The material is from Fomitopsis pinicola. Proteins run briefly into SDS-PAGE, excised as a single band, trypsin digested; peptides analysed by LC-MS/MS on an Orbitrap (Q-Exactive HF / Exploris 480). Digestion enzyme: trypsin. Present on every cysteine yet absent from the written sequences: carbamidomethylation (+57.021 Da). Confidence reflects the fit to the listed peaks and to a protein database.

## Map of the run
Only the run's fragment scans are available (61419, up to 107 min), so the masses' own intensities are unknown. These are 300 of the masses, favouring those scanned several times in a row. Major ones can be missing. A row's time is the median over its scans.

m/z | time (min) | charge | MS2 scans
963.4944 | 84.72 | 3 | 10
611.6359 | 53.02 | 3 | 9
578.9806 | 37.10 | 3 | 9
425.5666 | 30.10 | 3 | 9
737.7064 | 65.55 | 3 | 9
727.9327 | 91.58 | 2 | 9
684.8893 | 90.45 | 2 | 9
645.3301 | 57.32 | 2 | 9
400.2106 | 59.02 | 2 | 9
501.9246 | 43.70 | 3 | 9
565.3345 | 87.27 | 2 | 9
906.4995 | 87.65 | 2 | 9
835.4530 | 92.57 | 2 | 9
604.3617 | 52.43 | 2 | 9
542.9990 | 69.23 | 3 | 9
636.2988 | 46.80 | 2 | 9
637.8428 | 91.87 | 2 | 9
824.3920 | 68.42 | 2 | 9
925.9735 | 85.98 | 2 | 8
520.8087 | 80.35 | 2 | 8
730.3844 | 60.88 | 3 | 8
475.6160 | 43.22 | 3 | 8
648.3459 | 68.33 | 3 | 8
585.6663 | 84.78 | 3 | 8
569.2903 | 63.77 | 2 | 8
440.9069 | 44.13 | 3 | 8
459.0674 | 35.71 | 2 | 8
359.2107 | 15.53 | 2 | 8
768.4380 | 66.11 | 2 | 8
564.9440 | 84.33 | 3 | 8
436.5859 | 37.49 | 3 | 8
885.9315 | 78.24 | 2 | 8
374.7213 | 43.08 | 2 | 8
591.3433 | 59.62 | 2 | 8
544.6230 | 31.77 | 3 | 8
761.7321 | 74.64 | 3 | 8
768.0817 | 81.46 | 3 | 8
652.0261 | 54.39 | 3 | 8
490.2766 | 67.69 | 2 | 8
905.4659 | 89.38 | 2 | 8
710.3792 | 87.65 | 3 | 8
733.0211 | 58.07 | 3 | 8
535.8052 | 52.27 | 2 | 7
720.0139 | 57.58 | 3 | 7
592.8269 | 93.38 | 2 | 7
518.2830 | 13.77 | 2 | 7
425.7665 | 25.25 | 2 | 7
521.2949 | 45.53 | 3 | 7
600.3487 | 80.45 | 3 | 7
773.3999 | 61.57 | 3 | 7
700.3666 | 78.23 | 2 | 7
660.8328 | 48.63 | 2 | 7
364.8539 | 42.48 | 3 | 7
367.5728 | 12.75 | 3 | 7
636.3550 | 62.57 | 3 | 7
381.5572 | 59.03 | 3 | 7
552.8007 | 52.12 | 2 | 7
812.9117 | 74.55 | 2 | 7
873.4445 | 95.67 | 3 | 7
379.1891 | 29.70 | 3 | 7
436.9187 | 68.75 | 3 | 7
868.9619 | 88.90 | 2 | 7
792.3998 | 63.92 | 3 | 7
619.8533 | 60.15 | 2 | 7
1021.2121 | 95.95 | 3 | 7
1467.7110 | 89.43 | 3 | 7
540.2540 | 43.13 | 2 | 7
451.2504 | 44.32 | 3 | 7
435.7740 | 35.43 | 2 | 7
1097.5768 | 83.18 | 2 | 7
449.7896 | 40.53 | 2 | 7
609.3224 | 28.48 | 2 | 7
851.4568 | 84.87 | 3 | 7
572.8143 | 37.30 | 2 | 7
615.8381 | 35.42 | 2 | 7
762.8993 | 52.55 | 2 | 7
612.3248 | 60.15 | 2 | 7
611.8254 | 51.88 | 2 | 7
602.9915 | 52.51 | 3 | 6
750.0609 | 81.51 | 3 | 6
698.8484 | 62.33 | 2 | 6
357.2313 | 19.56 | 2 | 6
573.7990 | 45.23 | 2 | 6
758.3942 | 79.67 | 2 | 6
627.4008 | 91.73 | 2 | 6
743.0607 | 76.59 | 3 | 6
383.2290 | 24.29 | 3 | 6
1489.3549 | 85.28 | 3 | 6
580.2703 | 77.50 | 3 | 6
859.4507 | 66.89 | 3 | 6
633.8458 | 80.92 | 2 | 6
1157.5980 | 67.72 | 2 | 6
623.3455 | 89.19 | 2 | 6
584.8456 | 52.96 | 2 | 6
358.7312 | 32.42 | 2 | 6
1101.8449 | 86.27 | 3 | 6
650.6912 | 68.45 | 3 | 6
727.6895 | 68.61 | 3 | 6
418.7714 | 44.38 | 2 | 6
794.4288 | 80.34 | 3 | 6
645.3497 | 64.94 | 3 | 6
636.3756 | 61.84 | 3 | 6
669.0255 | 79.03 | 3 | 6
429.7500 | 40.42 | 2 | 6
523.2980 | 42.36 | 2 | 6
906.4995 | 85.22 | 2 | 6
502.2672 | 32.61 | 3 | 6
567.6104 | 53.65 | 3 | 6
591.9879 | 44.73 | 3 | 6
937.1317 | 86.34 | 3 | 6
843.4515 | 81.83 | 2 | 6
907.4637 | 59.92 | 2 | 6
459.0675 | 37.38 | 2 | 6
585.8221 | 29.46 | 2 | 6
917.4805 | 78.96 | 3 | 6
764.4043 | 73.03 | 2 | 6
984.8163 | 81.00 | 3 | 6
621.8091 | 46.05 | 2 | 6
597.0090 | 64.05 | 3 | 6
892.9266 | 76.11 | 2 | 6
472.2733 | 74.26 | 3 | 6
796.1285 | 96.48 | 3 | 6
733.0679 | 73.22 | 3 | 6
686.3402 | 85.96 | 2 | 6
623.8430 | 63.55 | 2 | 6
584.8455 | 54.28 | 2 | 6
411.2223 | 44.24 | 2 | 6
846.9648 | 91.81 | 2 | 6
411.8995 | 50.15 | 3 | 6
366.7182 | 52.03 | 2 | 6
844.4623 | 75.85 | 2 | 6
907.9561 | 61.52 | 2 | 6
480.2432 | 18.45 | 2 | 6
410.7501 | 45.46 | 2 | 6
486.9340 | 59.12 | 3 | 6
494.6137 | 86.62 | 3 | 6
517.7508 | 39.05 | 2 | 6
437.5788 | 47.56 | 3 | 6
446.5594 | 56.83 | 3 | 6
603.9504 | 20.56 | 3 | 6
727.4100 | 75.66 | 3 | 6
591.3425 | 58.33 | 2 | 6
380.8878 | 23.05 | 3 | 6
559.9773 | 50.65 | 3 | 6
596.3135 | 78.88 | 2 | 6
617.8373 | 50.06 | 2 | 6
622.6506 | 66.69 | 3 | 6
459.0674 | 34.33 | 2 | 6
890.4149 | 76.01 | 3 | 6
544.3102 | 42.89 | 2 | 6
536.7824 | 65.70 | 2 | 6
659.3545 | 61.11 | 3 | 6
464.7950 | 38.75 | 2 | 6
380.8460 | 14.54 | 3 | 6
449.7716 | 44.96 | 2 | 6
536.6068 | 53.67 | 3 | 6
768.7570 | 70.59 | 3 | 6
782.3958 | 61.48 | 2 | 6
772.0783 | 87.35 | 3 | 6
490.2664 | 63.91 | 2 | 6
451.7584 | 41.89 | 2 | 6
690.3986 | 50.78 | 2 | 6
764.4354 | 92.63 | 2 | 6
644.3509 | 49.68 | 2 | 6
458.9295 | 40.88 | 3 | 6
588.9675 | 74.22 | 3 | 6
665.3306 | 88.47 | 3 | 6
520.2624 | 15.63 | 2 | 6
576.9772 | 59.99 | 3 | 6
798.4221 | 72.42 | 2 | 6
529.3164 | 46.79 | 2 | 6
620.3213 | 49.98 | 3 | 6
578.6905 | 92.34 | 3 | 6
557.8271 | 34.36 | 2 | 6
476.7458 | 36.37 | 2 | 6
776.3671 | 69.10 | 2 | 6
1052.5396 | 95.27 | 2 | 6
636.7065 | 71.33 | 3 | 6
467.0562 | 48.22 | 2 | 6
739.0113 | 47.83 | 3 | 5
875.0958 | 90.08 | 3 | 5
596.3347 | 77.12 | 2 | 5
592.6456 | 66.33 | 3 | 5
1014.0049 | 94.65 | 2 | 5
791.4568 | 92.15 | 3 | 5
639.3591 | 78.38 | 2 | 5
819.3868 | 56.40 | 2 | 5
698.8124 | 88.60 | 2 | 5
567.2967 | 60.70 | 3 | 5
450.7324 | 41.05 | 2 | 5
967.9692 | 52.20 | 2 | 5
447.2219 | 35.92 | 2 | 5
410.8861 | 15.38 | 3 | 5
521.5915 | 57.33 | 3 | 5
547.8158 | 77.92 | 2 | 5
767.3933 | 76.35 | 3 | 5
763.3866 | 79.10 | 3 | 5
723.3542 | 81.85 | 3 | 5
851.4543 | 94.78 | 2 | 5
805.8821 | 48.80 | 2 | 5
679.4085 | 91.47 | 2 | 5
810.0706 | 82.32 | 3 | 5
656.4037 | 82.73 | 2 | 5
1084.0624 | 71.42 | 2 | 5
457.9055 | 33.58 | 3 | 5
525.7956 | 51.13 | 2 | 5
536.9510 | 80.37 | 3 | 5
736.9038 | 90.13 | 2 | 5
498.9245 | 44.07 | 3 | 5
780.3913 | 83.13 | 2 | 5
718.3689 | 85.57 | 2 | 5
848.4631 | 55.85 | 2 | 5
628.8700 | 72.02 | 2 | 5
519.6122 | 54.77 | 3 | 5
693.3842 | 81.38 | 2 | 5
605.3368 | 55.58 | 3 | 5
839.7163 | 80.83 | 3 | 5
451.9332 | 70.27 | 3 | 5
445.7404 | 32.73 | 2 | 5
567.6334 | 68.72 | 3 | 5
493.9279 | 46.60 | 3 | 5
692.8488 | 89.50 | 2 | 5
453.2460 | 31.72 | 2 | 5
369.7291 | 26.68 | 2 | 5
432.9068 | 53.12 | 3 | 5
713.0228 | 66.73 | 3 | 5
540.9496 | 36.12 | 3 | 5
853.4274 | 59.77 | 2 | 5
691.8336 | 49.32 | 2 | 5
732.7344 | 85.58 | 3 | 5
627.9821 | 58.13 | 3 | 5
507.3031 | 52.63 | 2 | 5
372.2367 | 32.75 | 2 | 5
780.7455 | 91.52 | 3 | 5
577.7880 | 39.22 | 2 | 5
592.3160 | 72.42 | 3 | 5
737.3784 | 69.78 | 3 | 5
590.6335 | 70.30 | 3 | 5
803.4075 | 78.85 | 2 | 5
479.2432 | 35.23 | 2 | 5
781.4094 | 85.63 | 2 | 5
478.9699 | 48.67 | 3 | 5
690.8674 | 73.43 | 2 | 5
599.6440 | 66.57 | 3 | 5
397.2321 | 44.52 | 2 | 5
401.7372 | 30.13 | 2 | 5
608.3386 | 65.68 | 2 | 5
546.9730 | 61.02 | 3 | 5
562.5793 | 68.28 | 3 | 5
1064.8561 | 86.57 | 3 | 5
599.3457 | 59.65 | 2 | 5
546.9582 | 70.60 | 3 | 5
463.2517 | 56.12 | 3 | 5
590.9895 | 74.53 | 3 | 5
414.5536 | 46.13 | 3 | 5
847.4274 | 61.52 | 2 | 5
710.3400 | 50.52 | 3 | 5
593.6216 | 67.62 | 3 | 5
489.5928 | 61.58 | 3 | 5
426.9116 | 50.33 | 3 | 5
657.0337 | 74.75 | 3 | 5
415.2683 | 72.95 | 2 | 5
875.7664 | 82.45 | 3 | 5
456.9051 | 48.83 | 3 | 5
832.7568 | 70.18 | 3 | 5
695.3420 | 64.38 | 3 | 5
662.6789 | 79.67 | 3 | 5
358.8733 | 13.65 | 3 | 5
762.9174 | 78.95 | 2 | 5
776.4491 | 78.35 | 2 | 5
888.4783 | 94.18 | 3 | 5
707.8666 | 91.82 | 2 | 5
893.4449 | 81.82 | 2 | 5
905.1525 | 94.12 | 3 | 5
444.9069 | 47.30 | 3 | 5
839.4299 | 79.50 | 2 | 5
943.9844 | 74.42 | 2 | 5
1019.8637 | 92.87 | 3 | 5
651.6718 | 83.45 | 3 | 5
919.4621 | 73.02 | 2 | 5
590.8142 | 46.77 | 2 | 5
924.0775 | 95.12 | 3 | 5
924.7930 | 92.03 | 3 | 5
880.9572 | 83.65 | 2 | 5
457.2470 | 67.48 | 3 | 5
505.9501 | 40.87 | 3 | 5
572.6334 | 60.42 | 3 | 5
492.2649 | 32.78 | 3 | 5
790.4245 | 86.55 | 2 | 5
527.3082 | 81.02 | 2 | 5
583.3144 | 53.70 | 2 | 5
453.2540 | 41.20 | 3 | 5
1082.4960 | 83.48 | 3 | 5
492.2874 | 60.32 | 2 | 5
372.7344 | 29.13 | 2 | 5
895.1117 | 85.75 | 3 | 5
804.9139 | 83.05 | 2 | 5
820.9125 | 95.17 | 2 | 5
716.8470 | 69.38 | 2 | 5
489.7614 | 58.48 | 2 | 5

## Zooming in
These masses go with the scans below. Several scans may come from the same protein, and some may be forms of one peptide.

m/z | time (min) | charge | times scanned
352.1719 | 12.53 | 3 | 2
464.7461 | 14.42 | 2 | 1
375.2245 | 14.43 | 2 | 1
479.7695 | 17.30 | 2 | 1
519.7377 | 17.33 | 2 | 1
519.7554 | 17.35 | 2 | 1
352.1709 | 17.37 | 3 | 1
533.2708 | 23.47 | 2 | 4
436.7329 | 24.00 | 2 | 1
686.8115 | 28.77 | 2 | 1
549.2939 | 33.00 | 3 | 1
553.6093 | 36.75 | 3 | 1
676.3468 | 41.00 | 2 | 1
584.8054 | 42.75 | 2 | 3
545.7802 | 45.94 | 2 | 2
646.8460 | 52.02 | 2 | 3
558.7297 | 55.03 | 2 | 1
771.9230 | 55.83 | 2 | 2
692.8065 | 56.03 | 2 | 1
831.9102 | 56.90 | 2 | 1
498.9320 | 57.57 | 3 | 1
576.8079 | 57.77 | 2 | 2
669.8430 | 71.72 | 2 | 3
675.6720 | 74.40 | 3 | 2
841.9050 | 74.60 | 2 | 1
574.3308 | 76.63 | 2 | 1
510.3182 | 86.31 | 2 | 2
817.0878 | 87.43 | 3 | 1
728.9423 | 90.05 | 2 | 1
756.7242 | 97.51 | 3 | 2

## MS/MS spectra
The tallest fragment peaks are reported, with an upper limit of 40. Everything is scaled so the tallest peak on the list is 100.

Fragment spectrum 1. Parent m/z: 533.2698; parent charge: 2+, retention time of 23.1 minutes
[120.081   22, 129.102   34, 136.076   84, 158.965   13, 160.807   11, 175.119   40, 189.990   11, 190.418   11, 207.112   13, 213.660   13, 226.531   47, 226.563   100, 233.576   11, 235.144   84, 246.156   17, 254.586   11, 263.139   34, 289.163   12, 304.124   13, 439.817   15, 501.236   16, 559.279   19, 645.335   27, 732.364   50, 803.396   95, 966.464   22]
Matched peaks: {"803.396": "y(8)", "136.076": "immonium Y", "235.144": "a(2)", "732.364": "y(7)", "175.119": "y(1)", "263.139": "b(2)", "645.335": "y(6)", "966.464": "y(9)", "289.163": "y(2)"}
Call: VYASLGGENR
Conf.: secure, 99%
Source protein: Transmembrane 9 superfamily member (FOMPIDRAFT_136826, S8G442, Fomitopsis schrenkii)

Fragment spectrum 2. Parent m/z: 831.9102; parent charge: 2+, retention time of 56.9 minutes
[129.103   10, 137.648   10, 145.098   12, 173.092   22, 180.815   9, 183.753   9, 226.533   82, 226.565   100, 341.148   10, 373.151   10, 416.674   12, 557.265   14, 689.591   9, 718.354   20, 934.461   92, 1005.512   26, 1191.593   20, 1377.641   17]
Matched peaks: {"934.461": "y(8)", "173.092": "b(2)", "1377.641": "y(12)", "145.098": "a(2)", "373.151": "internal GEW", "129.103": "y(1)-H2O"}
Call: TAIGEWAPNGEVQYK
Conf.: probable, 90%
Source protein: Isomerase YbhE (FOMPIDRAFT_1118290, S8EC37, Fomitopsis schrenkii)

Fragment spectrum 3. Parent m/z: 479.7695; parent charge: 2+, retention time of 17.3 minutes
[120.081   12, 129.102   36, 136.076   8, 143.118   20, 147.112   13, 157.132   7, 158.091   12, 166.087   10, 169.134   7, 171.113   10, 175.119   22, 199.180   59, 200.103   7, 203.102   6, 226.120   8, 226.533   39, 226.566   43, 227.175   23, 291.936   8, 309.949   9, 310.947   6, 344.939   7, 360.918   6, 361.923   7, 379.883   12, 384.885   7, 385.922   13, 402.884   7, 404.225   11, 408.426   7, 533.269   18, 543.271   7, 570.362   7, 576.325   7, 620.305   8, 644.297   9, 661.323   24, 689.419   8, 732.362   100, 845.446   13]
Matched peaks: {"732.362": "y(6)", "199.180": "a(2)", "661.323": "y(5)", "227.175": "b(2)", "175.119": "y(1)", "533.269": "y(4)", "845.446": "y(7)", "158.091": "y(1)-NH3", "404.225": "y(3)", "644.297": "y(5)-NH3", "200.103": "internal AQ"}
Call: LLAQETQR
Conf.: secure, 99%
Source protein: General negative regulator of transcription subunit 1 (FOMPIDRAFT_1059574, S8EB64, Fomitopsis schrenkii)

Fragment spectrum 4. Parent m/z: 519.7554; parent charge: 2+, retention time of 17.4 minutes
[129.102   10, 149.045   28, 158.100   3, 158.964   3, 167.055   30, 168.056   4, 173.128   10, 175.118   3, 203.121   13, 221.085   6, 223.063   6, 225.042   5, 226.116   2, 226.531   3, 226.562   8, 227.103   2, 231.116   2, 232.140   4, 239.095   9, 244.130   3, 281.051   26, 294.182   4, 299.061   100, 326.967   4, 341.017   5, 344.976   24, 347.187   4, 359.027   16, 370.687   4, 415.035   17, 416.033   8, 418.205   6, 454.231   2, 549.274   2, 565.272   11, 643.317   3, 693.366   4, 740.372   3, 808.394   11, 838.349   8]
Matched peaks: {"203.121": "a(2)", "808.394": "y(7)", "565.272": "y(5)", "418.205": "y(4)", "347.187": "y(6)++", "232.140": "y(2)", "693.366": "y(6)", "175.118": "y(1)", "231.116": "b(2)", "454.231": "y(8)++"}
Call: MVDKFGEGR
Conf.: probable, 90%
Source protein: FAD-binding domain-containing protein (FOMPIDRAFT_142547, S8FBC7, Fomitopsis schrenkii)

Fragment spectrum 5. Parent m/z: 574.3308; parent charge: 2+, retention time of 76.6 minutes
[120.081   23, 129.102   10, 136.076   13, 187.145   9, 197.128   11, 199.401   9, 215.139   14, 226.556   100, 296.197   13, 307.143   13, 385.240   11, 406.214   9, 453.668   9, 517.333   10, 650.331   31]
Matched peaks: {"650.331": "y(5)", "120.081": "immonium F", "215.139": "b(2)", "307.143": "y(2)", "296.197": "b(3)-H2O", "197.128": "b(2)-H2O", "385.240": "b(4)", "129.102": "y(1)-H2O", "406.214": "y(3)", "187.145": "a(2)"}
Call: LTVAIPFVCK
Conf.: secure, 99%
Source protein: General negative regulator of transcription subunit 1 (FOMPIDRAFT_1059574, S8EB64, Fomitopsis schrenkii)

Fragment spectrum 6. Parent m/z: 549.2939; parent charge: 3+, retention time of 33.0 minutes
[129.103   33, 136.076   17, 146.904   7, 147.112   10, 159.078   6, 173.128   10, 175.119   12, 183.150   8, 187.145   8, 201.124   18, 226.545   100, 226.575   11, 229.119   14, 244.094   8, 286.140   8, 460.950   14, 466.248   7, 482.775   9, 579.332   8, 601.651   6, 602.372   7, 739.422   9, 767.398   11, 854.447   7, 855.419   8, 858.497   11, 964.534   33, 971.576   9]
Matched peaks: {"964.534": "y(9)", "201.124": "a(2)", "229.119": "b(2)", "175.119": "y(1)", "482.775": "y(9)++", "739.422": "y(7)", "579.332": "y(11)-NH3++"}
Call: VEENPLPQHVASVAR
Conf.: probable, 90%
Source protein: AB hydrolase-1 domain-containing protein (FOMPIDRAFT_44288, S8ELX9, Fomitopsis schrenkii)

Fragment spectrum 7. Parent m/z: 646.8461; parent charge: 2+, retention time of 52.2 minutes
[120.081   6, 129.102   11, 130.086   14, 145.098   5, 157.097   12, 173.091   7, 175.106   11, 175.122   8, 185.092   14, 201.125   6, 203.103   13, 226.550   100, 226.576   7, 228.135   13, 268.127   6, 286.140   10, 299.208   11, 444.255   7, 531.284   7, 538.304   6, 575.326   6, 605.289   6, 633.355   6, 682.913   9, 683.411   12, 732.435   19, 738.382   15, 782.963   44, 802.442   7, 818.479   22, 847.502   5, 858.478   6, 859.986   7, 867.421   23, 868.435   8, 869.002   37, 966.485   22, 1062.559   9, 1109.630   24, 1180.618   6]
Matched peaks: {"867.421": "y(7)", "966.485": "y(8)", "738.382": "y(6)", "228.135": "b(3)", "175.122": "y(1)", "575.326": "y(5)"}
Call: LGGVVEYGTELR
Conf.: secure, 99%
Source protein: FAD-binding domain-containing protein (FOMPIDRAFT_142547, S8FBC7, Fomitopsis schrenkii)

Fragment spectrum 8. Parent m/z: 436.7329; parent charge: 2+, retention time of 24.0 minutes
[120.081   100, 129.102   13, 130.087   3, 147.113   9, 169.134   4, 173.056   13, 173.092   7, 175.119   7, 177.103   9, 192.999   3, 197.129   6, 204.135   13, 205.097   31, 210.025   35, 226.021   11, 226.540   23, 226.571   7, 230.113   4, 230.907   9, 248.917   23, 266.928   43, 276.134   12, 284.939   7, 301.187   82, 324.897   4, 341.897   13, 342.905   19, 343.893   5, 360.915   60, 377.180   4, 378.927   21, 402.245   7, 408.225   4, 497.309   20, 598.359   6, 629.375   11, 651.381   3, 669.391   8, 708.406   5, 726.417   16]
Matched peaks: {"173.056": "b(2)", "629.375": "y(7)", "175.119": "y(1)", "402.245": "y(4)"}
Call: DGAGGLAVGR
Conf.: probable, 90%
Source protein: Protein arginine N-methyltransferase (FOMPIDRAFT_1111331, S8G5Z6, Fomitopsis schrenkii)
Probable co-eluting peptide: FGATPVPGK (2+, m/z 437.25): y(1) 147.113, y(2) 204.135, b(2) 205.097, b(3) 276.134, y(3) 301.187, b(4) 377.180, y(5) 497.309, y(6) 598.359, y(7) 669.391, y(8) 726.417

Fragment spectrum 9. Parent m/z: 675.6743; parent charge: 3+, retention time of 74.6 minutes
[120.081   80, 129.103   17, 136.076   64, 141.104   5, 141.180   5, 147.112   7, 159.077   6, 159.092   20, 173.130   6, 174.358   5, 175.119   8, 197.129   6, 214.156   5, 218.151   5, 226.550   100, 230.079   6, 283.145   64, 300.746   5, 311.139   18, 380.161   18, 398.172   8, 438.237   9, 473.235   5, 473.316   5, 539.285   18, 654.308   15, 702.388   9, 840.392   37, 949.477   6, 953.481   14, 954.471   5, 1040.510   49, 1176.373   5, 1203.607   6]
Matched peaks: none
Call: none found
Some peaks fit a peptide that may have been co-isolated: FYSLWDTGYAK (2+, m/z 675.82): y(1) 147.112, y(2) 218.151, b(2) 311.139, b(3) 398.172, y(4) 438.237, y(5) 539.285, y(6) 654.308, y(7) 840.392, y(9) 1040.510

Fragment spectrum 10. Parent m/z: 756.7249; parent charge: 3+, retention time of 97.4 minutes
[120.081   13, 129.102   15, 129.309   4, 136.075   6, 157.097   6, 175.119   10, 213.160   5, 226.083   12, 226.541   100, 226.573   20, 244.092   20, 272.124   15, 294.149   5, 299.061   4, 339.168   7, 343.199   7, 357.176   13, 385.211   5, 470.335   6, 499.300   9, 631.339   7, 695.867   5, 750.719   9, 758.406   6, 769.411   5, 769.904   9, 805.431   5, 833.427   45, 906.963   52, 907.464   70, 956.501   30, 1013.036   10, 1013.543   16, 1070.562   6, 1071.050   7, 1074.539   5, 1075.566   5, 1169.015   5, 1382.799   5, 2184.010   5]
Matched peaks: {"907.464": "y(15)++ 13C", "906.963": "y(15)++", "833.427": "y(14)++", "956.501": "y(16)++", "244.092": "b(2)", "1013.543": "y(17)++ 13C", "357.176": "b(3)", "120.081": "immonium F", "226.083": "b(2)-H2O", "1013.036": "y(17)++", "175.119": "y(1)", "499.300": "y(4)", "750.719": "parent-H2O+++", "339.168": "b(3)-H2O", "631.339": "y(10)++", "1070.562": "y(18)++", "136.075": "immonium Y", "695.867": "y(11)++", "213.160": "internal LV", "769.411": "y(12)++", "1074.539": "y(8)-NH3"}
Call: QDLVFGAFEAVSYWRPNIR
Conf.: secure, 99%
Source protein: FAD-binding domain-containing protein (FOMPIDRAFT_142547, S8FBC7, Fomitopsis schrenkii)

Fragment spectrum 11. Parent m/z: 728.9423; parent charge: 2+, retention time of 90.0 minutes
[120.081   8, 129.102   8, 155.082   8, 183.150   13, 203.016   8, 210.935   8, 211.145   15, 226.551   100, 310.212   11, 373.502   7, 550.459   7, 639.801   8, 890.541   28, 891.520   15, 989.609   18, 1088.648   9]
Matched peaks: {"890.541": "y(8)", "989.609": "y(9)", "120.081": "immonium F", "129.102": "y(1)-H2O"}
Call: GTPLVVPVFLSTVK
Conf.: uncertain, 60%
Other possibilities: other (uncertain, 40%)
Source protein: Antiviral helicase (DAEQUDRAFT_731624, A0A165M4T7, Daedalea quercina), if the peptide is right

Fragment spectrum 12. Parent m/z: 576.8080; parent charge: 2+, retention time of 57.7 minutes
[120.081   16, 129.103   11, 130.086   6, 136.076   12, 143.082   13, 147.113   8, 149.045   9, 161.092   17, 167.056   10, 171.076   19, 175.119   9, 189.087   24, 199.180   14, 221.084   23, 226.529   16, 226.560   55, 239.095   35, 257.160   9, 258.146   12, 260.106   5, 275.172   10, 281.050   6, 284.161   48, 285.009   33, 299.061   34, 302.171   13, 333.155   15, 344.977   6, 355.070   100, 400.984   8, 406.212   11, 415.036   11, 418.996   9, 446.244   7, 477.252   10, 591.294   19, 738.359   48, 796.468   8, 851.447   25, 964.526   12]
Matched peaks: {"284.161": "b(3)-H2O", "738.359": "y(6)", "851.447": "y(7)", "189.087": "b(2)", "171.076": "b(2)-H2O", "591.294": "y(5)", "161.092": "a(2)", "120.081": "immonium F", "333.155": "internal FNA", "302.171": "b(3)", "964.526": "y(8)", "258.146": "y(2)-NH3", "129.103": "y(1)-H2O", "406.212": "y(3)", "275.172": "y(2)", "477.252": "y(4)", "257.160": "y(2)-H2O", "147.113": "y(1)", "446.244": "internal LFNA", "130.086": "y(1)-NH3"}
Call: STLLFNAMQK
Conf.: secure, 99%
Source protein: FAD-binding domain-containing protein (FOMPIDRAFT_142547, S8FBC7, Fomitopsis schrenkii)

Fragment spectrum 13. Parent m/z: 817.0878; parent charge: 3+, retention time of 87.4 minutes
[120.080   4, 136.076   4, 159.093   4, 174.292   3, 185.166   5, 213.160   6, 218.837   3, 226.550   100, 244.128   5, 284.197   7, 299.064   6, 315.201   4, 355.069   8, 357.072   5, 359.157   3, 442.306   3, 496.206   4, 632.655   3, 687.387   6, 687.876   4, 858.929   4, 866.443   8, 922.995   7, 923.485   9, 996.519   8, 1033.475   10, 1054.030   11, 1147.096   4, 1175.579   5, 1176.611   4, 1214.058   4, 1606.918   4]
Matched peaks: {"1054.030": "y(18)++", "866.443": "y(15)++", "996.519": "y(17)++", "922.995": "y(16)++", "284.197": "internal VLA", "687.387": "y(12)++", "1175.579": "y(21)++", "244.128": "b(3)", "136.076": "immonium Y", "1147.096": "y(20)++", "120.080": "immonium F", "359.157": "internal GSVD"}
Call: VGSVDFLQDDSRGNPVLAYLQR
Conf.: probable, 90%
Source protein: Fatty acid synthase subunit alpha (DAEQUDRAFT_367722, A0A165PA52, Daedalea quercina)

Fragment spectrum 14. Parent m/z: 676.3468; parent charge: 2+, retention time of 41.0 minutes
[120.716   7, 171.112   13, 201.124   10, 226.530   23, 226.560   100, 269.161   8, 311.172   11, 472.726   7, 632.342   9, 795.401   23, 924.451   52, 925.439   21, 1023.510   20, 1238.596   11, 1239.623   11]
Matched peaks: {"924.451": "y(7)", "795.401": "y(6)", "1023.510": "y(8)", "171.112": "b(2)", "1238.596": "y(11)", "311.172": "b(4)-H2O", "201.124": "internal TV", "632.342": "y(5)"}
Call: LGGTVEYNTELR
Conf.: secure, 99%
Source protein: a variant or close relative of FAD-binding domain-containing protein (FOMPIDRAFT_142547, S8FBC7, Fomitopsis schrenkii)

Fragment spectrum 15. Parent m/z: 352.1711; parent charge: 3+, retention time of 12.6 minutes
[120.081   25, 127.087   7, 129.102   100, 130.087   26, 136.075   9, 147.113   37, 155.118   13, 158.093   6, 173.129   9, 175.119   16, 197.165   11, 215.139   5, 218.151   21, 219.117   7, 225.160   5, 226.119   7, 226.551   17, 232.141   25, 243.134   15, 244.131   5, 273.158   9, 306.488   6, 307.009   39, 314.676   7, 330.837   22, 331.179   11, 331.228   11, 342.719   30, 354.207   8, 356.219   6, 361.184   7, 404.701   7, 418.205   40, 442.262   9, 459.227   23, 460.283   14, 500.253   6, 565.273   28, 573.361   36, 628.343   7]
Against scan 4, the neutral mass is about 16.00 Da heavier. Recurring here: that scan's y(1), y(2), y(4) and y(5).
Matched peaks: {"418.205": "y(4)", "565.273": "y(5)", "232.141": "y(2)", "120.081": "immonium F", "330.837": "parent-CH4SO+++", "175.119": "y(1)", "404.701": "y(7)++", "219.117": "a(2)", "361.184": "y(3)", "158.093": "y(1)-NH3"}
Call: M[Oxidation]VDKFGEGR
Conf.: secure, 99%
Source protein: FAD-binding domain-containing protein (FOMPIDRAFT_142547, S8FBC7, Fomitopsis schrenkii)

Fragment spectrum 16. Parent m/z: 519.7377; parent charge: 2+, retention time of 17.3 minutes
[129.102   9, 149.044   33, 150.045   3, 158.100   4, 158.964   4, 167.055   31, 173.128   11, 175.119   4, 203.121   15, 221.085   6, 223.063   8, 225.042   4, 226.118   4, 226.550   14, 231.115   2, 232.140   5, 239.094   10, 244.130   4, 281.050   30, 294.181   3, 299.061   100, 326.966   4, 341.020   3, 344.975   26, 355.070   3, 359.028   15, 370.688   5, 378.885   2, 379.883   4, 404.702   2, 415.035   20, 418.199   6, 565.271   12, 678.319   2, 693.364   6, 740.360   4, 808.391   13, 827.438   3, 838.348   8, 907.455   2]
Matched peaks: {"173.128": "a(2)", "838.348": "y(6)", "175.119": "y(1)", "678.319": "y(5)"}
Call: TVCEYNPR
Conf.: probable, 90%
Source protein: Protein arginine N-methyltransferase (FOMPIDRAFT_1111331, S8G5Z6, Fomitopsis schrenkii)

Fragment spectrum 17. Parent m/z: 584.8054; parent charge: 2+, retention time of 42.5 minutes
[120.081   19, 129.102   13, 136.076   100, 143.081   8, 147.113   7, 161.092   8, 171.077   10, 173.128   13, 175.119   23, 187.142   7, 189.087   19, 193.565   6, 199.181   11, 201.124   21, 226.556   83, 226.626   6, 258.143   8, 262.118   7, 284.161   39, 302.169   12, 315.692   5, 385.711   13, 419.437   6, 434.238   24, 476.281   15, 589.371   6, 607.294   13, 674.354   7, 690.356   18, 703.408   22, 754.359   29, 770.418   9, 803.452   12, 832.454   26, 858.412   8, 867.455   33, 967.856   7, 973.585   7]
Against scan 12, this peptide measures about 15.99 Da heavier. Shared peaks include that scan's b(2), b(3) and y(1). Shifted by that mass: that scan's y(5) to 607.294, y(6) to 754.359, y(7) to 867.455.
Matched peaks: {"284.161": "b(3)-H2O", "867.455": "y(7)", "754.359": "y(6)", "189.087": "b(2)", "120.081": "immonium F", "690.356": "y(6)-CH4SO", "129.102": "y(1)-H2O", "607.294": "y(5)", "302.169": "b(3)", "171.077": "b(2)-H2O", "258.143": "y(2)-NH3", "161.092": "a(2)", "147.113": "y(1)"}
Call: STLLFNAM[Oxidation]QK
Conf.: secure, 99%
Source protein: FAD-binding domain-containing protein (FOMPIDRAFT_142547, S8FBC7, Fomitopsis schrenkii)

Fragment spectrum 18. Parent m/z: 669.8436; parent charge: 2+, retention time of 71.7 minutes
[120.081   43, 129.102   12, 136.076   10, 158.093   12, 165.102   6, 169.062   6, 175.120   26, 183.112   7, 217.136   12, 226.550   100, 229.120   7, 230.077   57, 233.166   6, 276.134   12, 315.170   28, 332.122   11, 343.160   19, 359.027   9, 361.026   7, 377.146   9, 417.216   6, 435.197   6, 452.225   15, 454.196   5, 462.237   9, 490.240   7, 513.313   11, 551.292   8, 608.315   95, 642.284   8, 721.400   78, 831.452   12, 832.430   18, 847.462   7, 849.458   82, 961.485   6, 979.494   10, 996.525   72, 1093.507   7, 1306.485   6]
Matched peaks: {"608.315": "y(5)", "849.458": "y(7)", "721.400": "y(6)", "996.525": "y(8)", "230.077": "b(3)", "120.081": "immonium F", "175.120": "y(1)", "343.160": "b(4)", "832.430": "y(7)-NH3", "452.225": "y(3)", "158.093": "y(1)-NH3", "276.134": "internal FQ", "979.494": "y(8)-NH3", "136.076": "immonium Y", "551.292": "y(4)", "229.120": "internal DL", "435.197": "y(3)-NH3"}
Call: GGDLFQLGVNYR
Conf.: secure, 99%
Source protein: FAD-binding domain-containing protein (FOMPIDRAFT_142547, S8FBC7, Fomitopsis schrenkii)

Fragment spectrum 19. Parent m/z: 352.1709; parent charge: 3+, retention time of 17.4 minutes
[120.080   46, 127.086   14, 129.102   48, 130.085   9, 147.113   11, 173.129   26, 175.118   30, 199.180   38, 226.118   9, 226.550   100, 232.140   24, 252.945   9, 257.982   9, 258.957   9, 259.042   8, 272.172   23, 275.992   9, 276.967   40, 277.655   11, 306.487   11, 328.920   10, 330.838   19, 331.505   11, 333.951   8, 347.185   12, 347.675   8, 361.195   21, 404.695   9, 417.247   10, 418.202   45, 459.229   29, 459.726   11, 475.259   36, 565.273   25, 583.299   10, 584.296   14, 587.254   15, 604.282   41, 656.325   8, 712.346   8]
The same precursor as scan 15, but 5 min later. The peaks in common include that scan's y(1), y(2), y(4), y(5) and y(7)++.
Matched peaks: {"120.080": "immonium F", "418.202": "y(4)", "175.118": "y(1)", "565.273": "y(5)", "232.140": "y(2)", "330.838": "parent-CH4SO+++", "347.185": "y(6)++", "404.695": "y(7)++"}
Call: M[Oxidation]VDKFGEGR
Conf.: secure, 99%
Source protein: FAD-binding domain-containing protein (FOMPIDRAFT_142547, S8FBC7, Fomitopsis schrenkii)

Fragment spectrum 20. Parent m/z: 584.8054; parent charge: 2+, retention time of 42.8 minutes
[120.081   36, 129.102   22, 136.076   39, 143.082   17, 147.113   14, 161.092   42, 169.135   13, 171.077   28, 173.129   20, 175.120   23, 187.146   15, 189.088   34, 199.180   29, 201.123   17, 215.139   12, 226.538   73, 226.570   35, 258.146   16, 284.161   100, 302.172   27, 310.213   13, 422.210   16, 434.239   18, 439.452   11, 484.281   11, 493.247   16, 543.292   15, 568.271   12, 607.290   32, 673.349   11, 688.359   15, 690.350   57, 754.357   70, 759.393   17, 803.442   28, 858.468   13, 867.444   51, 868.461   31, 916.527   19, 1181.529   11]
The same precursor as scan 17 and at about the same time. Recurring here: that scan's b(2), b(3), y(1), y(5), y(6) and y(7).
Matched peaks: {"284.161": "b(3)-H2O", "754.357": "y(6)", "867.444": "y(7)", "161.092": "a(2)", "120.081": "immonium F", "189.088": "b(2)", "607.290": "y(5)", "803.442": "y(7)-CH4SO", "171.077": "b(2)-H2O", "302.172": "b(3)", "129.102": "y(1)-H2O", "916.527": "y(8)-CH4SO", "493.247": "y(4)", "422.210": "y(3)", "258.146": "y(2)-NH3", "187.146": "internal TL-CO", "543.292": "y(5)-CH4SO", "147.113": "y(1)", "215.139": "internal TL"}
Call: STLLFNAM[Oxidation]QK
Conf.: secure, 99%
Source protein: FAD-binding domain-containing protein (FOMPIDRAFT_142547, S8FBC7, Fomitopsis schrenkii)

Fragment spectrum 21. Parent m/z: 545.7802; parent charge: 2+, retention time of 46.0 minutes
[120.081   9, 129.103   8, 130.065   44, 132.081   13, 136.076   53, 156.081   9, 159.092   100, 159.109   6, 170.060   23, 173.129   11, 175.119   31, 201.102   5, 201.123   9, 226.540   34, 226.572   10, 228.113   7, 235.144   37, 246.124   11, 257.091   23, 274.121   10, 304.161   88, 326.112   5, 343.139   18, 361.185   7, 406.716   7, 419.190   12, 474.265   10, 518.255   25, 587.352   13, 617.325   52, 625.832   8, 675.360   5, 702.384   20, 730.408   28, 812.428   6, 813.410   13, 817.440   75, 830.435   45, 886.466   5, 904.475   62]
Matched peaks: {"159.092": "immonium W", "304.161": "y(2)", "817.440": "y(7)", "904.475": "y(8)", "617.325": "y(5)", "175.119": "y(1)", "730.408": "y(6)", "518.255": "y(4)", "343.139": "b(3)-H2O", "419.190": "y(3)", "246.124": "a(2)", "173.129": "internal SI-CO", "274.121": "b(2)", "201.123": "internal SI", "886.466": "y(8)-H2O"}
Call: WSSIVVDER
Conf.: secure, 99%
Source protein: FAD-binding domain-containing protein (FOMPIDRAFT_142547, S8FBC7, Fomitopsis schrenkii)

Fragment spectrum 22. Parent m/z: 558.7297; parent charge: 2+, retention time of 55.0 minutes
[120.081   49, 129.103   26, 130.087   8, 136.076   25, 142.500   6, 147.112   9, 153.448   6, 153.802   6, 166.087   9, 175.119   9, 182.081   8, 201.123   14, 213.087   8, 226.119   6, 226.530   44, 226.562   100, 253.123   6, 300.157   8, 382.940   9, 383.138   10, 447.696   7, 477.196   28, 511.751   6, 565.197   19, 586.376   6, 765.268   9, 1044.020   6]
Matched peaks: none
Call: no peptide assigned

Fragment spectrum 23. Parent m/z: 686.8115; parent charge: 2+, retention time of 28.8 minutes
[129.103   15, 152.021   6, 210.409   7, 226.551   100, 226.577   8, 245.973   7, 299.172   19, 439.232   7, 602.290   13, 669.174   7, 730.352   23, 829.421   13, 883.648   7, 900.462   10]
Matched peaks: {"730.352": "y(5)", "299.172": "internal AVQ", "829.421": "y(6)", "602.290": "y(4)", "900.462": "y(7)", "439.232": "y(3)"}
Call: EDGGNAVQYTYR
Conf.: probable, 90%
Source protein: Transmembrane 9 superfamily member (FOMPIDRAFT_136826, S8G442, Fomitopsis schrenkii)

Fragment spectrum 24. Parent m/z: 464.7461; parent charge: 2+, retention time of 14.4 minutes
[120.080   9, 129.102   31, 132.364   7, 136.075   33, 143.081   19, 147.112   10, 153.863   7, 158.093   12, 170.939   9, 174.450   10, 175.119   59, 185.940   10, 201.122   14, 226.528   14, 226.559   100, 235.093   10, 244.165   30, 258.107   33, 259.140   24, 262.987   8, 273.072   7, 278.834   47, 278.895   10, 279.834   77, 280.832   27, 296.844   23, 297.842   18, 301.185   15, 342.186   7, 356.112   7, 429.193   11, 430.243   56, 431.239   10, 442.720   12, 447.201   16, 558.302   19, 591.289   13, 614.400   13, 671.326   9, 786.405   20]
Matched peaks: {"175.119": "y(1)", "430.243": "y(4)", "258.107": "b(3)", "786.405": "y(7)", "558.302": "y(5)", "143.081": "b(2)", "158.093": "y(1)-NH3"}
Call: AADLQPASR
Conf.: secure, 99%
Source protein: General negative regulator of transcription subunit 1 (FOMPIDRAFT_1059574, S8EB64, Fomitopsis schrenkii)

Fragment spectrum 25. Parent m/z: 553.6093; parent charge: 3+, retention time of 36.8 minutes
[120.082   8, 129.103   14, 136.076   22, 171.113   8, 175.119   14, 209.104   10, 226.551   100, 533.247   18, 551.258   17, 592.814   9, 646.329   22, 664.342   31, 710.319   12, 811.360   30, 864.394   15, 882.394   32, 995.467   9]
Matched peaks: {"882.394": "y(7)", "664.342": "b(7)", "811.360": "y(6)", "136.076": "immonium Y", "646.329": "b(7)-H2O", "533.247": "b(6)-H2O", "551.258": "b(6)", "864.394": "y(7)-H2O", "175.119": "y(1)", "710.319": "y(5)", "209.104": "b(2)"}
Call: HAASPSLLATYNEER
Conf.: secure, 99%
Source protein: FAD-binding domain-containing protein (FOMPIDRAFT_142547, S8FBC7, Fomitopsis schrenkii)

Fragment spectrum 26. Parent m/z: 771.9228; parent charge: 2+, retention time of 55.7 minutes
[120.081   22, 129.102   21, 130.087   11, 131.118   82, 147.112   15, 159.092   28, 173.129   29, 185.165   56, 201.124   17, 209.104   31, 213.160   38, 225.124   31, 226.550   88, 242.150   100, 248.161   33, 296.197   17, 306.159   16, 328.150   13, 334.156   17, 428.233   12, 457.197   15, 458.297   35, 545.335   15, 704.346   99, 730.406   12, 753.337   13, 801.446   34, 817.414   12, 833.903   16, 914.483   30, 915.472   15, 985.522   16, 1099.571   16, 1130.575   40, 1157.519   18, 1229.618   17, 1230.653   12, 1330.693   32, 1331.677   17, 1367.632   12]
Matched peaks: {"185.165": "a(2)", "1130.575": "y(11)", "213.160": "b(2)", "458.297": "y(4)", "801.446": "y(8)", "1330.693": "y(13)", "129.102": "y(1)-H2O", "296.197": "b(3)-H2O", "1229.618": "y(12)", "147.112": "y(1)", "545.335": "y(5)", "730.406": "y(7)", "130.087": "y(1)-NH3"}
Call: IVTVDDVANASPTIK
Conf.: secure, 99%
Source protein: General negative regulator of transcription subunit 1 (FOMPIDRAFT_1059574, S8EB64, Fomitopsis schrenkii)

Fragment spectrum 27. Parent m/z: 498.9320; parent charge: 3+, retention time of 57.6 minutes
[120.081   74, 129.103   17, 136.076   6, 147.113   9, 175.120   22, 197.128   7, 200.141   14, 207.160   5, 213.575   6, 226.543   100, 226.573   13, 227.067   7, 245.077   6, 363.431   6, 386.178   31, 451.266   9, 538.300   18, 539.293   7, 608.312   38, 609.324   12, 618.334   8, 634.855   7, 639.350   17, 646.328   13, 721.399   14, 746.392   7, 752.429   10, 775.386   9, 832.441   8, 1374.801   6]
Relative to scan 18, this peptide measures about 156.10 Da heavier. Shared peaks include that scan's y(1), y(5) and y(6). Moved by the same mass: that scan's b(3) to 386.178 (b(4) here).
Matched peaks: {"120.081": "immonium F", "608.312": "y(5)", "386.178": "b(4)", "175.120": "y(1)", "721.399": "y(6)", "646.328": "b(6)", "832.441": "y(7)-NH3", "618.334": "a(6)", "136.076": "immonium Y"}
Call: RGGDLFQLGVNYR
Conf.: probable, 90%
Source protein: FAD-binding domain-containing protein (FOMPIDRAFT_142547, S8FBC7, Fomitopsis schrenkii)

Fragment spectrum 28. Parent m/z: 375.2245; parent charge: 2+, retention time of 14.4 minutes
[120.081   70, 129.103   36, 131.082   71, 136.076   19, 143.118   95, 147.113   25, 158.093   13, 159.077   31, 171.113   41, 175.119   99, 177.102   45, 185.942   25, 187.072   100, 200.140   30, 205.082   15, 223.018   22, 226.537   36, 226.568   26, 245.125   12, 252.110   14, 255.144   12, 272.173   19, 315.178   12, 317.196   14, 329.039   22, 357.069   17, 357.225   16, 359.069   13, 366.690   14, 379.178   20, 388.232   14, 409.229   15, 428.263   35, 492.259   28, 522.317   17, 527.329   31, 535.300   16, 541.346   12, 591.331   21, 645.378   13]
Matched peaks: {"175.119": "y(1)", "428.263": "y(4)", "272.173": "y(2)", "158.093": "y(1)-NH3", "255.144": "y(2)-NH3", "541.346": "y(5)"}
Call: HALGVPR
Conf.: probable, 95%
Source protein: AB hydrolase-1 domain-containing protein (FOMPIDRAFT_44288, S8ELX9, Fomitopsis schrenkii)

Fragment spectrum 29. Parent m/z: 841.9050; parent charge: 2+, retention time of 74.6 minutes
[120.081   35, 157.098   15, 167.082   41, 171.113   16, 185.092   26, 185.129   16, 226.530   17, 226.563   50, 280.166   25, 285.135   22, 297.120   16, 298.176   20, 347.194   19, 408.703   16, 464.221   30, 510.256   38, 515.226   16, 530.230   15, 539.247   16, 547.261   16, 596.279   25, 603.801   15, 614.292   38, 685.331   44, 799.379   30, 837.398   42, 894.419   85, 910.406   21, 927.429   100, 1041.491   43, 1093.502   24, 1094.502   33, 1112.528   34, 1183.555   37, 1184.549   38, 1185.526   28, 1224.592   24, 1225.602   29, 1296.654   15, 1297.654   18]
Matched peaks: {"120.081": "immonium F", "1185.526": "y(11)", "171.113": "b(2)"}
Call: AVIDVDDGFAAAYEAR
Conf.: uncertain, 60%
Other possibilities: other (uncertain, 40%)
Source protein: General negative regulator of transcription subunit 1 (FOMPIDRAFT_1059574, S8EB64, Fomitopsis schrenkii), if the peptide is right
Probable co-eluting peptide: HFETVANQPSLIAAFGPTEYAEK (3+, m/z 840.75): b(2) 285.135, y(3) 347.194, y(4) 510.256, b(4) 515.226, b(5) 614.292, b(6) 685.331, b(7) 799.379, y(7) 837.398, y(8) 894.419, b(8) 927.429, y(9) 1041.491, y(10) 1112.528, y(11) 1183.555, y(12) 1296.654

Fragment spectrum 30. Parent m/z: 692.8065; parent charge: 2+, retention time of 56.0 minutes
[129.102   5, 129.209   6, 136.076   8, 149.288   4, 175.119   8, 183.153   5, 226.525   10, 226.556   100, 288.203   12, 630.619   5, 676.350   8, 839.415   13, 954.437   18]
Matched peaks: {"954.437": "y(7)", "839.415": "y(6)", "288.203": "y(2)", "676.350": "y(5)", "175.119": "y(1)", "136.076": "immonium Y"}
Call: ESDVDYCLDIR
Conf.: secure, 99%
Source protein: General negative regulator of transcription subunit 1 (FOMPIDRAFT_1059574, S8EB64, Fomitopsis schrenkii)

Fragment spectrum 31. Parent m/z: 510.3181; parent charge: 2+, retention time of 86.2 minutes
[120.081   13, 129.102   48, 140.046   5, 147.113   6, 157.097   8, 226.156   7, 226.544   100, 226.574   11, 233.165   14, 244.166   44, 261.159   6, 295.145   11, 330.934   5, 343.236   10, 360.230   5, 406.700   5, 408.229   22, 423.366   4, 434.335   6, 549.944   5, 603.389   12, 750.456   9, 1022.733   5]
Matched peaks: {"129.102": "a(2)", "244.166": "y(2)", "408.229": "internal IFF", "233.165": "internal IF-CO", "120.081": "immonium F", "603.389": "y(5)", "295.145": "internal FF", "343.236": "y(3)", "750.456": "y(6)", "157.097": "b(2)", "226.156": "y(2)-H2O", "261.159": "internal IF", "147.113": "y(1)", "360.230": "internal VIF"}
Call: GVIFFLVPK
Conf.: secure, 99%
Source protein: thioredoxin-dependent peroxiredoxin (FOMPIDRAFT_1027555, S8EP52, Fomitopsis schrenkii)

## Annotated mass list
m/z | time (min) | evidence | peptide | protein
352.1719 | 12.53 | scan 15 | M[Oxidation]VDKFGEGR | FAD-binding domain-containing protein (S8FBC7)
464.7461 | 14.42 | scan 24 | AADLQPASR | General negative regulator of transcription subunit 1 (S8EB64)
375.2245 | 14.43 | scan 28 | HALGVPR | AB hydrolase-1 domain-containing protein (S8ELX9)
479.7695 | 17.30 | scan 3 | LLAQETQR | General negative regulator of transcription subunit 1 (S8EB64)
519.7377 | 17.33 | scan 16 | TVCEYNPR | Protein arginine N-methyltransferase (S8G5Z6)
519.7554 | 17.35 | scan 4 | MVDKFGEGR | FAD-binding domain-containing protein (S8FBC7)
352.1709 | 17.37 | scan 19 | M[Oxidation]VDKFGEGR | FAD-binding domain-containing protein (S8FBC7)
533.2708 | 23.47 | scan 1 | VYASLGGENR | Transmembrane 9 superfamily member (S8G442)
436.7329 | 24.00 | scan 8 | DGAGGLAVGR | Protein arginine N-methyltransferase (S8G5Z6)
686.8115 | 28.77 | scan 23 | EDGGNAVQYTYR | Transmembrane 9 superfamily member (S8G442)
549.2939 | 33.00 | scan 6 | VEENPLPQHVASVAR | AB hydrolase-1 domain-containing protein (S8ELX9)
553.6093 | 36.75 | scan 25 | HAASPSLLATYNEER | FAD-binding domain-containing protein (S8FBC7)
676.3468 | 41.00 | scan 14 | LGGTVEYNTELR | a variant or close relative of FAD-binding domain-containing protein (S8FBC7)
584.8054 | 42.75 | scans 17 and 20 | STLLFNAM[Oxidation]QK | FAD-binding domain-containing protein (S8FBC7)
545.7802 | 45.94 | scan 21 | WSSIVVDER | FAD-binding domain-containing protein (S8FBC7)
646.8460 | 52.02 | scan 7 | LGGVVEYGTELR | FAD-binding domain-containing protein (S8FBC7)
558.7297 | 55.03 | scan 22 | not assigned | -
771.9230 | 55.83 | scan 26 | IVTVDDVANASPTIK | General negative regulator of transcription subunit 1 (S8EB64)
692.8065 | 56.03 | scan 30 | ESDVDYCLDIR | General negative regulator of transcription subunit 1 (S8EB64)
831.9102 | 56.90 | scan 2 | TAIGEWAPNGEVQYK | Isomerase YbhE (S8EC37)
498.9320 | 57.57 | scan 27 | RGGDLFQLGVNYR | FAD-binding domain-containing protein (S8FBC7)
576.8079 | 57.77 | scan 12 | STLLFNAMQK | FAD-binding domain-containing protein (S8FBC7)
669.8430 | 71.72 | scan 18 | GGDLFQLGVNYR | FAD-binding domain-containing protein (S8FBC7)
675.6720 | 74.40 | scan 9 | not assigned | -
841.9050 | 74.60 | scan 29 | AVIDVDDGFAAAYEAR (uncertain) | General negative regulator of transcription subunit 1 (S8EB64), if the peptide is right
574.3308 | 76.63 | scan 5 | LTVAIPFVCK | General negative regulator of transcription subunit 1 (S8EB64)
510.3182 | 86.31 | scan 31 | GVIFFLVPK | thioredoxin-dependent peroxiredoxin (S8EP52)
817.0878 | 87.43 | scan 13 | VGSVDFLQDDSRGNPVLAYLQR | Fatty acid synthase subunit alpha (A0A165PA52)
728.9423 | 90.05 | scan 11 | GTPLVVPVFLSTVK (uncertain) | Antiviral helicase (A0A165M4T7), if the peptide is right
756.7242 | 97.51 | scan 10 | QDLVFGAFEAVSYWRPNIR | FAD-binding domain-containing protein (S8FBC7)

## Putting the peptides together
- Scans 1 and 23: 2 peptides of Transmembrane 9 superfamily member (FOMPIDRAFT_136826, S8G442, Fomitopsis schrenkii). These scans cover residues 234-245 and 392-401 of its 634 residues.
- Scans 3, 5, 24, 26 and 30: 5 peptides of General negative regulator of transcription subunit 1 (FOMPIDRAFT_1059574, S8EB64, Fomitopsis schrenkii). These scans cover residues 83-90, 392-406, 628-638, 999-1008 and 1846-1854 of its 2130 residues. Scan 29 may belong here too.
- Scans 4, 7, 10, 12, 14, 15, 17, 18, 19, 20, 21, 25 and 27: 9 peptides of FAD-binding domain-containing protein (FOMPIDRAFT_142547, S8FBC7, Fomitopsis schrenkii) or of its close relatives.
- Scans 6 and 28: 2 peptides of AB hydrolase-1 domain-containing protein (FOMPIDRAFT_44288, S8ELX9, Fomitopsis schrenkii). These scans cover residues 173-179 and 237-251 of its 362 residues.
- Scans 8 and 16: 2 peptides of Protein arginine N-methyltransferase (FOMPIDRAFT_1111331, S8G5Z6, Fomitopsis schrenkii). These scans cover residues 221-228 and 701-710 of its 779 residues.